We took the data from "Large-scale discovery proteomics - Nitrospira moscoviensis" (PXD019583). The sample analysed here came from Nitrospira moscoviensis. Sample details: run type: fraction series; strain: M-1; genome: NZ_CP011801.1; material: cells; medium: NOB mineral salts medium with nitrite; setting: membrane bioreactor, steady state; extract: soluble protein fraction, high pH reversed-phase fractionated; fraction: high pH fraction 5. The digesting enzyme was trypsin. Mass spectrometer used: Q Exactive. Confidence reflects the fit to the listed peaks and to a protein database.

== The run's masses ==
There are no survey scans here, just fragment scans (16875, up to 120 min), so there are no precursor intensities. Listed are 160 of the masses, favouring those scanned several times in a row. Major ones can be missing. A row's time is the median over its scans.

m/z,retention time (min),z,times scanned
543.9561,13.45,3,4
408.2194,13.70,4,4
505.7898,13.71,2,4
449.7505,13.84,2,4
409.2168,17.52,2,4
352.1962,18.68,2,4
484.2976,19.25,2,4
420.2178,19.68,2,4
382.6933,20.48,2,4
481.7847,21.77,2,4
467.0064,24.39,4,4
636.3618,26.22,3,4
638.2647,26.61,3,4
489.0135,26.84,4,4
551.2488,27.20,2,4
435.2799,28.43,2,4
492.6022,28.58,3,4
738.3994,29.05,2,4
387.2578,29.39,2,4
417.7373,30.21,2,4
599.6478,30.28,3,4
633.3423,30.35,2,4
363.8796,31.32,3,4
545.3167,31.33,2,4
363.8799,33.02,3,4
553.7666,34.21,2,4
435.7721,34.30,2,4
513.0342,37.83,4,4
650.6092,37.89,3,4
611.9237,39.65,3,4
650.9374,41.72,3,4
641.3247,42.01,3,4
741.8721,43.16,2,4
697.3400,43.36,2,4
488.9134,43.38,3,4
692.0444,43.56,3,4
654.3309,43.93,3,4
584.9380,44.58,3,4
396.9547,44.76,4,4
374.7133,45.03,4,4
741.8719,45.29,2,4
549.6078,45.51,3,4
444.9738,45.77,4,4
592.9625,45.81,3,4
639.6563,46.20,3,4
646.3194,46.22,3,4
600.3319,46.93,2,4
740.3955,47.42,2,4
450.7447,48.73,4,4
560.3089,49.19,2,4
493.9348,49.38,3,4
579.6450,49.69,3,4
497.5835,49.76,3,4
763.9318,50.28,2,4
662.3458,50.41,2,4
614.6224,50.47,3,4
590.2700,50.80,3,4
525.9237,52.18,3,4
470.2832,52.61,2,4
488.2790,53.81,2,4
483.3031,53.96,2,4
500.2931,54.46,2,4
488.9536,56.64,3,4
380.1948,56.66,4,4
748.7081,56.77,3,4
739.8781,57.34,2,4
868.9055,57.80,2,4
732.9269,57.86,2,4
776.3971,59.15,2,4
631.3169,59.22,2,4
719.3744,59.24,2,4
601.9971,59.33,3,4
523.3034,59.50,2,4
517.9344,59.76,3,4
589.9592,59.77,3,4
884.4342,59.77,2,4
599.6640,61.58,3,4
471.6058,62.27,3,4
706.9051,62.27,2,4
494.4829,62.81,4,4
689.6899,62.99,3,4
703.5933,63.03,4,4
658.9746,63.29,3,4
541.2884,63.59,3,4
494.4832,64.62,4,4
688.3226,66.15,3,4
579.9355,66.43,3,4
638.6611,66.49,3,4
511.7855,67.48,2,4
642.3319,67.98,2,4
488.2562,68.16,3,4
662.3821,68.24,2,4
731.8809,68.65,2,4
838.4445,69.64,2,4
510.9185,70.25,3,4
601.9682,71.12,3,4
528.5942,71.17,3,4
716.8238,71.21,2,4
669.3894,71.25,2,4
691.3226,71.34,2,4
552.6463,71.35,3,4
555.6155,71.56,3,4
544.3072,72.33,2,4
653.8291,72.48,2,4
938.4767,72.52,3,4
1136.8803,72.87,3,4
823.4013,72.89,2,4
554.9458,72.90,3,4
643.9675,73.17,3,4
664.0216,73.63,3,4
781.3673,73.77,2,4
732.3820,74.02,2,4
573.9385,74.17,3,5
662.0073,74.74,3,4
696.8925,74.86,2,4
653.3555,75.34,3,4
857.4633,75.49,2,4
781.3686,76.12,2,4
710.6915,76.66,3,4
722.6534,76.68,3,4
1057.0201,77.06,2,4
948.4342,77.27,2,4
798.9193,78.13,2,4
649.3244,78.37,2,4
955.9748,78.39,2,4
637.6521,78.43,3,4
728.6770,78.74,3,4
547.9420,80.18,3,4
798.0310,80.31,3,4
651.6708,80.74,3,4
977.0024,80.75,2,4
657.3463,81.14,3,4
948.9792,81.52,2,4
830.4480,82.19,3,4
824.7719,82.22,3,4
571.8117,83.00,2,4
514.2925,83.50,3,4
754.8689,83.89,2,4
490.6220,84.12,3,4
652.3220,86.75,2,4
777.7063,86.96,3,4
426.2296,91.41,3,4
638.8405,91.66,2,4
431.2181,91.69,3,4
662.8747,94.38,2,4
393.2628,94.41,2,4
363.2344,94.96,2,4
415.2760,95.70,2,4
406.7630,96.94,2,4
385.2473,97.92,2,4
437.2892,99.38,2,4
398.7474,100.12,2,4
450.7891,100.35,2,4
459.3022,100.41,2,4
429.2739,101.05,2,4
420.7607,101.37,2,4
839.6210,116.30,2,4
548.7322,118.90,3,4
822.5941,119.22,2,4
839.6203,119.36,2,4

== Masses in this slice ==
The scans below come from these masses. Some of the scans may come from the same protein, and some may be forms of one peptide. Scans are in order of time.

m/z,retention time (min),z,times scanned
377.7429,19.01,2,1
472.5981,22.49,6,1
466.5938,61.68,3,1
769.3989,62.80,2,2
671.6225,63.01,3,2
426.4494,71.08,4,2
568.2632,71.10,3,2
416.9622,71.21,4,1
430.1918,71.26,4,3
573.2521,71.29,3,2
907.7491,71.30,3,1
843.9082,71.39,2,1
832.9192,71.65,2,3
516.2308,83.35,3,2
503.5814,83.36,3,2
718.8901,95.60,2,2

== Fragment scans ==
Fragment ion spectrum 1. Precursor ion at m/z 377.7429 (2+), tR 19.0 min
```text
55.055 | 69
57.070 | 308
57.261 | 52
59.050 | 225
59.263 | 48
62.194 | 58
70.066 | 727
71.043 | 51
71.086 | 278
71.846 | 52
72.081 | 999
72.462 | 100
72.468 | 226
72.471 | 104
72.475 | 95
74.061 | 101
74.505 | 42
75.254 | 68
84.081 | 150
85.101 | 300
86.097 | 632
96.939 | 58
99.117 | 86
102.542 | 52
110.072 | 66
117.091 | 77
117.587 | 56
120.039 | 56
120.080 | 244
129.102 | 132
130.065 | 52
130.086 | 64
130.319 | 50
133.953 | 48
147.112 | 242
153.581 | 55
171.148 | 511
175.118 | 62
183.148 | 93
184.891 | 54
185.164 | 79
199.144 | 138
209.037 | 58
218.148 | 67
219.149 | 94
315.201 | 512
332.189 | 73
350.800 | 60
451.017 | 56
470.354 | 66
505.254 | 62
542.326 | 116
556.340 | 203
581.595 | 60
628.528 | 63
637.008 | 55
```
Likeliest peptide: VVAGIPAK (95%)
From: Phosphoribosylformylglycinamidine synthase subunit PurL (purL, A0A0K2G9U4)
Matched peaks: {"Imm-P": 70.066, "Imm-V": 72.081, "Imm-K-NH3": 84.081, "Imm-L/I": 86.097, "y1-H2O": 129.102, "y1-NH3": 130.086, "y1": 147.112, "a2": 171.148, "b2": 199.144, "y2": 218.148, "y3": 315.201, "y6": 556.340}

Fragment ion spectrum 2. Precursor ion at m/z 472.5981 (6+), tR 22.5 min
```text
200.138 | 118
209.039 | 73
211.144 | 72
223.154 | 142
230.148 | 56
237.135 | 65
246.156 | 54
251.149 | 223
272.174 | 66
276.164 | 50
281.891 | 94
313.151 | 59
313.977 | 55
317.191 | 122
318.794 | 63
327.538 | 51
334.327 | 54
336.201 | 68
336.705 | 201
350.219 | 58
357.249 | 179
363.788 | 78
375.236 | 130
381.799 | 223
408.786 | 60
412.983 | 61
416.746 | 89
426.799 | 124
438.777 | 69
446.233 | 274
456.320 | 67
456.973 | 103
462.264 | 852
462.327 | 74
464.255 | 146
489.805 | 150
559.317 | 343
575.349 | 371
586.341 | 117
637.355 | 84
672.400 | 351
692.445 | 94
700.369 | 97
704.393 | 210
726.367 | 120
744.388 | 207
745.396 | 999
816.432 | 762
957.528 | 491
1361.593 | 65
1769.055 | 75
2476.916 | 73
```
Likeliest peptide: unknown
Part of the spectrum fits: KAWLEAAR, 2+, precursor 472.77. Ions: b2 200.138, y2 246.156, y3 317.191, y4 446.233, y5 559.317, y6 745.396, y7 816.432

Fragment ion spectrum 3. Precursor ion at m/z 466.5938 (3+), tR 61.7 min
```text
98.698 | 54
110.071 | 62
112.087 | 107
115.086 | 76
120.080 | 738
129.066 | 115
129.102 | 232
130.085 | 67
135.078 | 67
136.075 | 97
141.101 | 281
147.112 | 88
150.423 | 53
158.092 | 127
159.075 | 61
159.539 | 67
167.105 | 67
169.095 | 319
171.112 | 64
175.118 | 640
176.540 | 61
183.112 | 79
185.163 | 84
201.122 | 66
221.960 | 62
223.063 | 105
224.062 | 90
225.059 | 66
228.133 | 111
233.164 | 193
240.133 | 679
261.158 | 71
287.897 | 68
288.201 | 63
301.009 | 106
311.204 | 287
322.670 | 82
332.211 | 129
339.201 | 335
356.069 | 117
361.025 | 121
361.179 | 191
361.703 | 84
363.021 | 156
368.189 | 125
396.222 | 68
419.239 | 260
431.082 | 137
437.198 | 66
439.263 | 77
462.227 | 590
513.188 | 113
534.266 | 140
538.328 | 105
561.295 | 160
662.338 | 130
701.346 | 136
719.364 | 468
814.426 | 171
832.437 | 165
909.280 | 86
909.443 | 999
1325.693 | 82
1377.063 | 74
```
Likeliest peptide: AGVPAAVIGTVTGER (99%)
From: Phosphoribosylformylglycinamidine synthase subunit PurL (purL, A0A0K2G9U4)
Matched peaks: {"Imm-R-NH3": 112.087, "b2": 129.066, "y1-NH3": 158.092, "y1": 175.118, "b3": 228.133, "int PAA": 240.133, "y6-H2O++": 322.670, "int VPAA": 339.201, "y3": 361.179, "b5": 396.222, "y4": 462.227, "y5": 561.295, "y6": 662.338, "y7-H2O": 701.346, "y7": 719.364}

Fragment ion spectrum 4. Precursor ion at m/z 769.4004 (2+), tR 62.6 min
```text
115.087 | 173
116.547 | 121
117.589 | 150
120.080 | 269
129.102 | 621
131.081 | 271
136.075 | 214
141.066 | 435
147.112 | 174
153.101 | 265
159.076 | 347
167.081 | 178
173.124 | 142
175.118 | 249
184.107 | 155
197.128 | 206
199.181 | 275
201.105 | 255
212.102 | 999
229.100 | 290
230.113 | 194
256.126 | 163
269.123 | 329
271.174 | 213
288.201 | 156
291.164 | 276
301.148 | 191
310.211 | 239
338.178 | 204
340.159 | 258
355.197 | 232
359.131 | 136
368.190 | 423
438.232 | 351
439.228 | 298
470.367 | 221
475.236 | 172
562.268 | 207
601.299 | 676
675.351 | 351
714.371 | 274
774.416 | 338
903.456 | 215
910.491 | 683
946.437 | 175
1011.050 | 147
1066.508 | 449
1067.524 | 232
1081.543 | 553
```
Likeliest peptide: GTAAGVGNPVIYFGSK (99%)
From: Phosphoribosylformylglycinamidine synthase subunit PurL (purL, A0A0K2G9U4)
Matched peaks: {"Imm-F": 120.080, "y1-H2O": 129.102, "a2": 131.081, "Imm-Y": 136.075, "b2-H2O": 141.066, "y1": 147.112, "b2": 159.076, "int PV": 197.128, "b3-H2O": 212.102, "b3": 230.113, "int GNP": 269.123, "y3": 291.164, "b4": 301.148, "int PVI": 310.211, "b5-H2O": 340.159, "int VGNP": 368.190, "y4": 438.232, "b6-H2O": 439.228, "y5": 601.299, "y6": 714.371, "y8": 910.491}
Probable co-eluting peptide: TGSPMYEVLSHYR, 2+, precursor 770.36. Ions: y1 175.118, y2 338.178, y3 475.236, y4 562.268, y5 675.351, y6 774.416

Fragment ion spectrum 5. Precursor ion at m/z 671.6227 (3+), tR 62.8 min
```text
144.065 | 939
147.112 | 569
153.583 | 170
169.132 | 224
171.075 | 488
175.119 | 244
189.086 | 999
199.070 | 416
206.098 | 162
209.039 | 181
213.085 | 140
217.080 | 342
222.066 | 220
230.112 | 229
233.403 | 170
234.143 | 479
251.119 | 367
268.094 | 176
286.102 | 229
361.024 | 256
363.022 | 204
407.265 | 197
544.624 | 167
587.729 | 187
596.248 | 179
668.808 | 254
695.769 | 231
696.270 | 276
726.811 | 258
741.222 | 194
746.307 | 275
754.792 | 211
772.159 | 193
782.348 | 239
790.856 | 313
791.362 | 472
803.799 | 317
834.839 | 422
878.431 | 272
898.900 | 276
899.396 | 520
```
Likeliest peptide: DTSEAETGHAFGHLDFLK plus a calcium ion in place of two protons (+37.947 Da), site not determined (40%)
From: Rubrerythrin (rbr, A0A0K2GJA4), if the peptide is right
Matched peaks: {"y1": 147.112, "a2": 189.086, "b2-H2O": 199.070, "b2": 217.080, "b3-H2O": 286.102, "y3": 407.265, "y14-NH3++": 782.348, "y14++": 790.856, "y14++ isotope": 791.362, "b15++": 803.799, "y16++": 898.900, "y16++ isotope": 899.396}

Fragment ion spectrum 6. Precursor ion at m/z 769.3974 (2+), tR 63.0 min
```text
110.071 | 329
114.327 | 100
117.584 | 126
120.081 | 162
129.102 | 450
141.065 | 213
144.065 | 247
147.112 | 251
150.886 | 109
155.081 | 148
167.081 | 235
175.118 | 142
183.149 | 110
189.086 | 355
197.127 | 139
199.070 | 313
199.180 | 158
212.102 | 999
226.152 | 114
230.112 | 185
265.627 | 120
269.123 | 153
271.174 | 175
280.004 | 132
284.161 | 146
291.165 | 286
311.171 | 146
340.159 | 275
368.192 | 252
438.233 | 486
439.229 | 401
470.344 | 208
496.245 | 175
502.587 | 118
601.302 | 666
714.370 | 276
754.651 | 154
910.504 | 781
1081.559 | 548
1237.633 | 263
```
Same precursor as scan 4 and at about the same time. Recurring here: scan 4's b3, y1, y3, y4, y5, y6 and y8.
Likeliest peptide: GTAAGVGNPVIYFGSK (99%)
From: Phosphoribosylformylglycinamidine synthase subunit PurL (purL, A0A0K2G9U4)
Matched peaks: {"Imm-F": 120.081, "y1-H2O": 129.102, "b2-H2O": 141.065, "y1": 147.112, "int PV": 197.127, "b3-H2O": 212.102, "b3": 230.112, "int GNP": 269.123, "y3": 291.165, "int NPV": 311.171, "b5-H2O": 340.159, "int VGNP": 368.192, "y4": 438.233, "b6-H2O": 439.229, "b7-H2O": 496.245, "y5": 601.302, "y6": 714.370, "y8": 910.504, "y10": 1081.559, "y12": 1237.633}

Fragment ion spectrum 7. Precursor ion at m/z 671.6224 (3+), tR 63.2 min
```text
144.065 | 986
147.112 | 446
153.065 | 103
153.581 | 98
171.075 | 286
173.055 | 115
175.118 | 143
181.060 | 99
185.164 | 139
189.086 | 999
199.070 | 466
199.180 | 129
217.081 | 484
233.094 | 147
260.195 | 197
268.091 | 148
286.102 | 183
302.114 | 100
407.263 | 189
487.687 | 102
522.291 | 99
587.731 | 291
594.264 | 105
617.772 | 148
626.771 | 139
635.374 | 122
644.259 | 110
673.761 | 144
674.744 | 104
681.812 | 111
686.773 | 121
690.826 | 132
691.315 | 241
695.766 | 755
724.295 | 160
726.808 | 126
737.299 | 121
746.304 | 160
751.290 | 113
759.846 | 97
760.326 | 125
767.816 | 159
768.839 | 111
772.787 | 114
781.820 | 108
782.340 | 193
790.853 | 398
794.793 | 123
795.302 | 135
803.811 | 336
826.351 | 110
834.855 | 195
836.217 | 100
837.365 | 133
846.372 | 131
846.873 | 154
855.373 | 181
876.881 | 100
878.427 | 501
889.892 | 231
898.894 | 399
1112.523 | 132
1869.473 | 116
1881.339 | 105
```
Likeliest peptide: DTSEAETGHAFGHLDFLK and a calcium ion in place of two protons (+37.947 Da), position not fixed by the fragments (40%)
From: Rubrerythrin (rbr, A0A0K2GJA4), if the peptide is right
Matched peaks: {"y1": 147.112, "a2": 189.086, "b2-H2O": 199.070, "b2": 217.081, "y2": 260.195, "b3-H2O": 286.102, "y3": 407.263, "y4": 522.291, "y5": 635.374, "y14-NH3++": 782.340, "y14++": 790.853, "b15-H2O++": 794.793, "b15-H2O++ isotope": 795.302, "b15++": 803.811, "y15-H2O++": 846.372, "y15-NH3++": 846.873, "y15++": 855.373, "y16-H2O++": 889.892, "y16++": 898.894}

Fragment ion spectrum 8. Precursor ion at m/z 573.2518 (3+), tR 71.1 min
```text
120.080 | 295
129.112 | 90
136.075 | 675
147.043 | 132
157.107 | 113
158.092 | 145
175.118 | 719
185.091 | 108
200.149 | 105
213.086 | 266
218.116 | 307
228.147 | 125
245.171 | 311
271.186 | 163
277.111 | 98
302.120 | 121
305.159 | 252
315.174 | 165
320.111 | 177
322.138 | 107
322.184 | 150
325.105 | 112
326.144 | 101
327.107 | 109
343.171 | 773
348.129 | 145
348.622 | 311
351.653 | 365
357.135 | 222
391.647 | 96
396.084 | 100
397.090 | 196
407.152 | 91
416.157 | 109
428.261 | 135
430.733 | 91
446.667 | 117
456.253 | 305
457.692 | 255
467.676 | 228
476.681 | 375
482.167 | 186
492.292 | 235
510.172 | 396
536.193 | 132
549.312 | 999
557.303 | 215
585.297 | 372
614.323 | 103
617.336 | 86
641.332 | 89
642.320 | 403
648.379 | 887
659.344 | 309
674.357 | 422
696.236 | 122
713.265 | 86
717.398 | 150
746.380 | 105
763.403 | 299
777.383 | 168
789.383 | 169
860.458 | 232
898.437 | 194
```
Likeliest peptide: unidentified

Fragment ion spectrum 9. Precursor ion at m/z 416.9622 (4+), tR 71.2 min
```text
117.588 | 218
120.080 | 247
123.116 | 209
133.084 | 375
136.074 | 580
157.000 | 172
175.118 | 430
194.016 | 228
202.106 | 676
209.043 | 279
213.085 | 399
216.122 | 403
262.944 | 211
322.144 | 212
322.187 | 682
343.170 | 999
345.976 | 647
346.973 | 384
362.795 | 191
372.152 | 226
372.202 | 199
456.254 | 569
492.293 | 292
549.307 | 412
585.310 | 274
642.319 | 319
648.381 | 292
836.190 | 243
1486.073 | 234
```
Likeliest peptide: RADIEGYPDVGGLFR (99%)
From: Rubrerythrin (rbr, A0A0K2GJA4)
Matched peaks: {"Imm-F": 120.080, "Imm-Y": 136.074, "y1": 175.118, "int PD": 213.085, "y2": 322.187, "b3": 343.170, "b4": 456.254, "y4": 492.293, "y5": 549.307, "b6": 642.319, "y6": 648.381}

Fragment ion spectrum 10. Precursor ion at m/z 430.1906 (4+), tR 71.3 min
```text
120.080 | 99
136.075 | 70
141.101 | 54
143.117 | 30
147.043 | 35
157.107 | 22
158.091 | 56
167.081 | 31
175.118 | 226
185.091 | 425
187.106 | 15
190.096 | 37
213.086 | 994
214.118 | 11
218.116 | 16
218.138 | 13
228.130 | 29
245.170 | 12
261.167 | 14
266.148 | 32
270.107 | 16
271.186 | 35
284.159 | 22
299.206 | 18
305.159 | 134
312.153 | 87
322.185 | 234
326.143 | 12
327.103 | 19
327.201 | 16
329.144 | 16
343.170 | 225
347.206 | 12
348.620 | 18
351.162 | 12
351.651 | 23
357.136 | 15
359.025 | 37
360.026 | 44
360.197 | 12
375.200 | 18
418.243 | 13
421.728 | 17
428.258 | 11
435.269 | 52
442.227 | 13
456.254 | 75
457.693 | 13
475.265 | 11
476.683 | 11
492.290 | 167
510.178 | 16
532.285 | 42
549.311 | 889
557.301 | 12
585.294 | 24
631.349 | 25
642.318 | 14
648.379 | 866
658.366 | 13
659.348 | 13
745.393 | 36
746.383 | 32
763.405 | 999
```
Likeliest peptide: no confident match

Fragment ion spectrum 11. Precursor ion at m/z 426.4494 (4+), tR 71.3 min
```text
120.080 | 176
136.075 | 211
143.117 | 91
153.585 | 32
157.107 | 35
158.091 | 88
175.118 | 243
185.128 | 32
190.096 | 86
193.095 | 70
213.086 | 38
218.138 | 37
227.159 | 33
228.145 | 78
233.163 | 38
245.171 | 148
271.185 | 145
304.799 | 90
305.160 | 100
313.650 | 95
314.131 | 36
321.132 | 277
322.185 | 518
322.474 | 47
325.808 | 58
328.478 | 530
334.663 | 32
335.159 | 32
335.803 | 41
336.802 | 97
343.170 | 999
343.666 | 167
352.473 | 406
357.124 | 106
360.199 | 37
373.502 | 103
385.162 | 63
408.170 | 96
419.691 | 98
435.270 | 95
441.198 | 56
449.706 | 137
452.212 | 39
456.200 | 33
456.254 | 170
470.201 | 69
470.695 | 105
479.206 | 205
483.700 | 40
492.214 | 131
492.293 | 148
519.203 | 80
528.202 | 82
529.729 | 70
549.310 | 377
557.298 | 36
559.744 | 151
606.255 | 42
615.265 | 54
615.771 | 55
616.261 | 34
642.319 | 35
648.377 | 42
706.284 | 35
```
Compared with scan 9, the neutral mass is about 37.95 Da heavier. The peaks in common include scan 9's b3, b4, b6, y1, y2, y4, y5 and y6.
Likeliest peptide: RADIEGYPDVGGLFR and a calcium ion in place of two protons (+37.947 Da), position not fixed by the fragments (90%)
From: Rubrerythrin (rbr, A0A0K2GJA4)
Matched peaks: {"Imm-F": 120.080, "Imm-Y": 136.075, "y1-H2O": 157.107, "y1-NH3": 158.091, "y1": 175.118, "y3++": 218.138, "b2": 228.145, "y2-NH3": 305.160, "y2": 322.185, "b3": 343.170, "y3": 435.270, "y8-NH3++": 441.198, "y8++": 449.706, "b4": 456.254, "y4": 492.293, "b9-H2O++": 519.203, "b9++": 528.202, "y5": 549.310, "y10++": 559.744, "b11++": 606.255, "y11-H2O++": 615.265, "y11-H2O++ isotope": 615.771, "b6": 642.319, "y6": 648.377}

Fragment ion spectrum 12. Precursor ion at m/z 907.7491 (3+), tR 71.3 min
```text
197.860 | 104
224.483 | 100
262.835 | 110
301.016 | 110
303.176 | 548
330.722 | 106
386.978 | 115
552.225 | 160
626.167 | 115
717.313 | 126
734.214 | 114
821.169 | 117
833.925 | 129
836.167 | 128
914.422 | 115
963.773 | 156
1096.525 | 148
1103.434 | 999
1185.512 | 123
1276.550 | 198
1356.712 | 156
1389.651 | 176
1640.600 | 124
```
Likeliest peptide: VTTVGRDPGSWSLYVPC[+57.0215]ESPDDQR (60%)
From: 4-alpha-glucanotransferase (malQ, A0A0K2G9G5), if the peptide is right
Matched peaks: {"y2": 303.176, "y9++": 552.225, "y6": 717.313, "y9": 1103.434}

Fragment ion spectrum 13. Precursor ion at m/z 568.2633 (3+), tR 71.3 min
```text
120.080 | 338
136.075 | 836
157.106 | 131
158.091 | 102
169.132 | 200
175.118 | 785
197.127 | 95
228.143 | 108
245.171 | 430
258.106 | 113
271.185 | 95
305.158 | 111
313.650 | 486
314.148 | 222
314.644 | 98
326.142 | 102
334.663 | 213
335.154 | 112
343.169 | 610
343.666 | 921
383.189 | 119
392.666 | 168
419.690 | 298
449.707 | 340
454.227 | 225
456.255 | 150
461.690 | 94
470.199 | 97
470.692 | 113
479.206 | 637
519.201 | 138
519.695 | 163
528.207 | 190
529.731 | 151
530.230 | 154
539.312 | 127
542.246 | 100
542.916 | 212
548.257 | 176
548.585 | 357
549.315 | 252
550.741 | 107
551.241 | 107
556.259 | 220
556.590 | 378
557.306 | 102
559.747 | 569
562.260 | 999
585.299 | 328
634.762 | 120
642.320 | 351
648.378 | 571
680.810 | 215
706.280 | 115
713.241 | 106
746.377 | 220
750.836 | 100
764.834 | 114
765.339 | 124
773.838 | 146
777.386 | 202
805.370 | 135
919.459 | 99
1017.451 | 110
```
The same neutral mass as scan 11, in a different charge state and at about the same time. The peaks in common include scan 11's b4, b6, b9++, y1, y5, y6, y8++ and y10++.
Likeliest peptide: RADIEGYPDVGGLFR plus a calcium ion in place of two protons (+37.947 Da), site not determined (90%)
From: Rubrerythrin (rbr, A0A0K2GJA4)
Matched peaks: {"Imm-F": 120.080, "Imm-Y": 136.075, "y1-H2O": 157.106, "y1-NH3": 158.091, "y1": 175.118, "b2": 228.143, "y2-NH3": 305.158, "b3-NH3": 326.142, "b3": 343.169, "y7-NH3++": 392.666, "y8++": 449.707, "b4": 456.255, "b9-H2O++": 519.201, "b9-NH3++": 519.695, "b9++": 528.207, "y5": 549.315, "y10-H2O++": 550.741, "y10-NH3++": 551.241, "y10++": 559.747, "precursor-H2O+++": 562.260, "b5": 585.299, "b12++": 634.762, "b6": 642.320, "y6": 648.378, "y12++": 680.810, "b14++": 764.834, "y14-NH3++": 765.339, "y14++": 773.838, "a7": 777.386, "b7": 805.370}

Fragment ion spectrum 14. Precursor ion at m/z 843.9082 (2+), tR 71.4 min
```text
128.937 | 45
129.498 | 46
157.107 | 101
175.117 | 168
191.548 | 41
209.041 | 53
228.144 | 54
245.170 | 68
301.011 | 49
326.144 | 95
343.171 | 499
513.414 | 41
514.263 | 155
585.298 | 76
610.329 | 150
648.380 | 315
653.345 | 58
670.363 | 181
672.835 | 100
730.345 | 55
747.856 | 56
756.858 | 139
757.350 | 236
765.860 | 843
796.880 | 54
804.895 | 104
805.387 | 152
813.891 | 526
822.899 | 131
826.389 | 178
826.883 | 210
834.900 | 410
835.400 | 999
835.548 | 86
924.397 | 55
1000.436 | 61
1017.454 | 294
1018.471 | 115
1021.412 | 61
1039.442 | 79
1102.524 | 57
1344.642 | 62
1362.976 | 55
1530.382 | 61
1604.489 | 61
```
Relative to scan 9, the neutral mass is about 21.98 Da heavier. Shared peaks include scan 9's b3, y1 and y6.
Likeliest peptide: RADIEGYPDVGGLFR and a sodium ion in place of a proton (+21.982 Da), position not fixed by the fragments (90%)
From: Rubrerythrin (rbr, A0A0K2GJA4)
Matched peaks: {"y1-H2O": 157.107, "y1": 175.117, "b2": 228.144, "b3-NH3": 326.144, "b3": 343.171, "b5": 585.298, "y6": 648.380, "y12++": 672.835, "y13++": 730.345, "b14-H2O++": 747.856, "b14++": 756.858, "y14-NH3++": 757.350, "y14++": 765.860, "b7": 805.387, "precursor-H2O++": 834.900, "precursor-NH3++": 835.400, "b9": 1039.442, "y10": 1102.524, "y12": 1344.642}

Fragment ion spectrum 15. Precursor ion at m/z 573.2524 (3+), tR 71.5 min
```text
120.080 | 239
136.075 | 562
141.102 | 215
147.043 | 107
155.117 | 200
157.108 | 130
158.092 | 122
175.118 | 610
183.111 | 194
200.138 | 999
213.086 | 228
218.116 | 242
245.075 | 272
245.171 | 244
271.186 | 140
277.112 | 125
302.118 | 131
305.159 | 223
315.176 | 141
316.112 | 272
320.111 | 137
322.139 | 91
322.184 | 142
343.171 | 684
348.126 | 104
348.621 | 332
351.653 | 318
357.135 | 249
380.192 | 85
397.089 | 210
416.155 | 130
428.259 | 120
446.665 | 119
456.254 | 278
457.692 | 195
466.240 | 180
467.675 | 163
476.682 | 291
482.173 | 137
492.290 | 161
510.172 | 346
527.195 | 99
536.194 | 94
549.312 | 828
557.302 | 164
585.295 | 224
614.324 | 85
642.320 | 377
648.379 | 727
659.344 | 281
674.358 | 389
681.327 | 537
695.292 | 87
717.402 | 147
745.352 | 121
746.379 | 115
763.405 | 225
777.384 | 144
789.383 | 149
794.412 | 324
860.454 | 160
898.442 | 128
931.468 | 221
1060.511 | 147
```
Likeliest peptide: none found

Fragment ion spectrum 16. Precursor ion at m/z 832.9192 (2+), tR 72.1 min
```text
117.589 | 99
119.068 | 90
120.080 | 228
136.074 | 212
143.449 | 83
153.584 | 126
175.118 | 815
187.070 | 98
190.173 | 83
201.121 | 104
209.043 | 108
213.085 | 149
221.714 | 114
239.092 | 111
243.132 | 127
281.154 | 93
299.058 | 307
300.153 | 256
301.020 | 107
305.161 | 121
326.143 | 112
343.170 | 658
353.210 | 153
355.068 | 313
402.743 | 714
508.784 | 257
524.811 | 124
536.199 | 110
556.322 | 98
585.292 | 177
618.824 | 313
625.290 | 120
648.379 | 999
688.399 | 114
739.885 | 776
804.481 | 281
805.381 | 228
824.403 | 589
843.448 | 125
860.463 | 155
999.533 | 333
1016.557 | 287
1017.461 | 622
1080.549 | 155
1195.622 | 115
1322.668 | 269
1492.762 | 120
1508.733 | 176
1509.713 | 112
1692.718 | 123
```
Same neutral mass as scan 9, at another charge. Recurring here: scan 9's b3, y1 and y6.
Likeliest peptide: RADIEGYPDVGGLFR (90%)
From: Rubrerythrin (rbr, A0A0K2GJA4)
Matched peaks: {"Imm-F": 120.080, "Imm-Y": 136.074, "y1": 175.118, "int AD": 187.070, "int PD": 213.085, "int IE": 243.132, "int ADI": 300.153, "y2-NH3": 305.161, "b3-NH3": 326.143, "b3": 343.170, "b5": 585.292, "b6-NH3": 625.290, "y6": 648.379, "b7": 805.381, "precursor-NH3++": 824.403, "y8": 860.463, "b9": 1017.461, "y10": 1080.549, "y12": 1322.668, "y14": 1508.733}

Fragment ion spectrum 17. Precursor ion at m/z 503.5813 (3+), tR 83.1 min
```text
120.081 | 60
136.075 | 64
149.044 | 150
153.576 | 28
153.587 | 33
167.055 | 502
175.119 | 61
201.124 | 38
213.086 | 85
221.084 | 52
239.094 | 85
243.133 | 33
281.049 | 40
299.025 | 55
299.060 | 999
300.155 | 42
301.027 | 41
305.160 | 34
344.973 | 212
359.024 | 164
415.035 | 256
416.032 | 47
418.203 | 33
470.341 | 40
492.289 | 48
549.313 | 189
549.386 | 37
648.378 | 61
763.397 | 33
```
Compared with scan 9, this peptide measures about 156.10 Da lighter. The peaks in common include scan 9's y1, y4, y5 and y6. Shifted by that mass: that scan's b4 to 300.155 (b3 here).
Likeliest peptide: ADIEGYPDVGGLFR (90%)
From: Rubrerythrin (rbr, A0A0K2GJA4)
Matched peaks: {"Imm-F": 120.081, "Imm-Y": 136.075, "y1": 175.119, "b3": 300.155, "y2-NH3": 305.160, "y4": 492.289, "y5": 549.313, "y6": 648.378, "y7": 763.397}

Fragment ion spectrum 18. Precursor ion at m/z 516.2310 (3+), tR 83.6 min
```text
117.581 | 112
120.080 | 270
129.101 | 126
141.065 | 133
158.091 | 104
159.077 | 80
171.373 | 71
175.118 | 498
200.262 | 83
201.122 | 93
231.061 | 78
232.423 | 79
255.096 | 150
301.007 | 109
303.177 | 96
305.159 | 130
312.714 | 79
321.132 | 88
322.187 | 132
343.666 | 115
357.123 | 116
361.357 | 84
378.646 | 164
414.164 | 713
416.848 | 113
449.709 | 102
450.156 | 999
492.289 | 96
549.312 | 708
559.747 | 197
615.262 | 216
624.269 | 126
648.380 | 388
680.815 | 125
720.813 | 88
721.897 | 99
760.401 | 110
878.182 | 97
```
Against scan 17, the neutral mass is about 37.95 Da heavier. Shared peaks include scan 17's y1, y4, y5 and y6.
Likeliest peptide: ADIEGYPDVGGLFR with a calcium ion in place of two protons (+37.947 Da); the site is not settled (90%)
From: Rubrerythrin (rbr, A0A0K2GJA4)
Matched peaks: {"Imm-F": 120.080, "y1-NH3": 158.091, "a2": 159.077, "y1": 175.118, "y2-NH3": 305.159, "y2": 322.187, "y8++": 449.709, "y4": 492.289, "y5": 549.312, "y10++": 559.747, "y11-H2O++": 615.262, "y11++": 624.269, "y6": 648.380, "y12++": 680.815}

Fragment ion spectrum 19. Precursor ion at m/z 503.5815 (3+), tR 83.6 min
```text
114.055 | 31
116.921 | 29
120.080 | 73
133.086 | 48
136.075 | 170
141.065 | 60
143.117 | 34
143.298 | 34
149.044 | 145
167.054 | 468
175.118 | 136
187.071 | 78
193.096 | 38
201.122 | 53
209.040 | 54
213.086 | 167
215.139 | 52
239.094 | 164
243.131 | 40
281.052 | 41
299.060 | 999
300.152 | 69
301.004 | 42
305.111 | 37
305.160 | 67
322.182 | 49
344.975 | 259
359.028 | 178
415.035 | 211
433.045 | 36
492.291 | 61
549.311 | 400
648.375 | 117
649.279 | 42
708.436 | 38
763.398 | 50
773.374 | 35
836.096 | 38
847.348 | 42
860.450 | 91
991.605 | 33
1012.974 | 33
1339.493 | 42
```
Same precursor as scan 17 and at about the same time. The peaks in common include scan 17's b3, y1, y4, y5, y6 and y7.
Likeliest peptide: ADIEGYPDVGGLFR (99%)
From: Rubrerythrin (rbr, A0A0K2GJA4)
Matched peaks: {"Imm-F": 120.080, "Imm-Y": 136.075, "y1": 175.118, "b2": 187.071, "b3": 300.152, "y2-NH3": 305.160, "y2": 322.182, "y4": 492.291, "y5": 549.311, "y6": 648.375, "b6": 649.279, "y7": 763.398, "y8": 860.450}

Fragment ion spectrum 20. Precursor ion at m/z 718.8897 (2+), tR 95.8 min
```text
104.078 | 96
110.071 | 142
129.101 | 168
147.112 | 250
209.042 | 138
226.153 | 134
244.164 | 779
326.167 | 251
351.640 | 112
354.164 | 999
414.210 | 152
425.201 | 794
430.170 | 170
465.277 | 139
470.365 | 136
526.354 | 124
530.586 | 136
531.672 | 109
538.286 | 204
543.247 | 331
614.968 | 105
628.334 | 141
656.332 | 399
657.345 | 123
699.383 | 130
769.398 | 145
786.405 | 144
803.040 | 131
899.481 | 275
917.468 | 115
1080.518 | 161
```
Likeliest peptide: [-17.0265]-QEIAIIEHYLPK (99%)
From: GatB/YqeY domain-containing protein (NITMOv2_1125, A0A0K2G9A9)
Matched peaks: {"Imm-H": 110.071, "y1-H2O": 129.101, "y1": 147.112, "y2-H2O": 226.153, "y2": 244.164, "a3": 326.167, "b3": 354.164, "int HYL": 414.210, "b4": 425.201, "int EHY": 430.170, "b5": 538.286, "y6": 786.405, "b8": 917.468}

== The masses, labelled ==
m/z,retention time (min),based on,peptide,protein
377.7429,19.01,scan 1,VVAGIPAK,purL
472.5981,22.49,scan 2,unknown,-
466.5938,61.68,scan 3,AGVPAAVIGTVTGER,purL
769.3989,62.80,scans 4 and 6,GTAAGVGNPVIYFGSK,purL
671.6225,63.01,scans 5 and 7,DTSEAETGHAFGHLDFLK with a calcium ion in place of two protons (+37.947 Da); the site is not settled (only a guess),"rbr, if the peptide is right"
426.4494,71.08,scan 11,"RADIEGYPDVGGLFR, carrying a calcium ion in place of two protons (+37.947 Da) at an undetermined site",rbr
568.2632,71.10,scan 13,RADIEGYPDVGGLFR with a calcium ion in place of two protons (+37.947 Da) (unlocalised),rbr
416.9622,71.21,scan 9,RADIEGYPDVGGLFR,rbr
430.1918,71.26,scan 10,unknown,-
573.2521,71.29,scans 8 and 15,unknown,-
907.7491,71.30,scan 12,VTTVGRDPGSWSLYVPC[+57.0215]ESPDDQR (uncertain),"malQ, if the peptide is right"
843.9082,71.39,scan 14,"RADIEGYPDVGGLFR, carrying a sodium ion in place of a proton (+21.982 Da) at an undetermined site",rbr
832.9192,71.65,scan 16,RADIEGYPDVGGLFR,rbr
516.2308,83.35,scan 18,"ADIEGYPDVGGLFR plus a calcium ion in place of two protons (+37.947 Da), site not determined",rbr
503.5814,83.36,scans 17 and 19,ADIEGYPDVGGLFR,rbr
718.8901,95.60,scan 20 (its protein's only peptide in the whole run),[-17.0265]-QEIAIIEHYLPK,GatB/YqeY domain-containing protein (A0A0K2G9A9) (rests on one peptide)

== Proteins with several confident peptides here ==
- Scans 1, 3, 4 and 6: 3 peptides of Phosphoribosylformylglycinamidine synthase subunit PurL (purL, A0A0K2G9U4). These scans cover residues 192-207, 355-362 and 693-707 of its 743 residues.
- Scans 9, 11, 13, 14, 16, 17, 18 and 19: 2 peptides of Rubrerythrin (rbr, A0A0K2GJA4). These scans cover residues 34-48 of its 141 residues. Scans 5 and 7 may belong here too.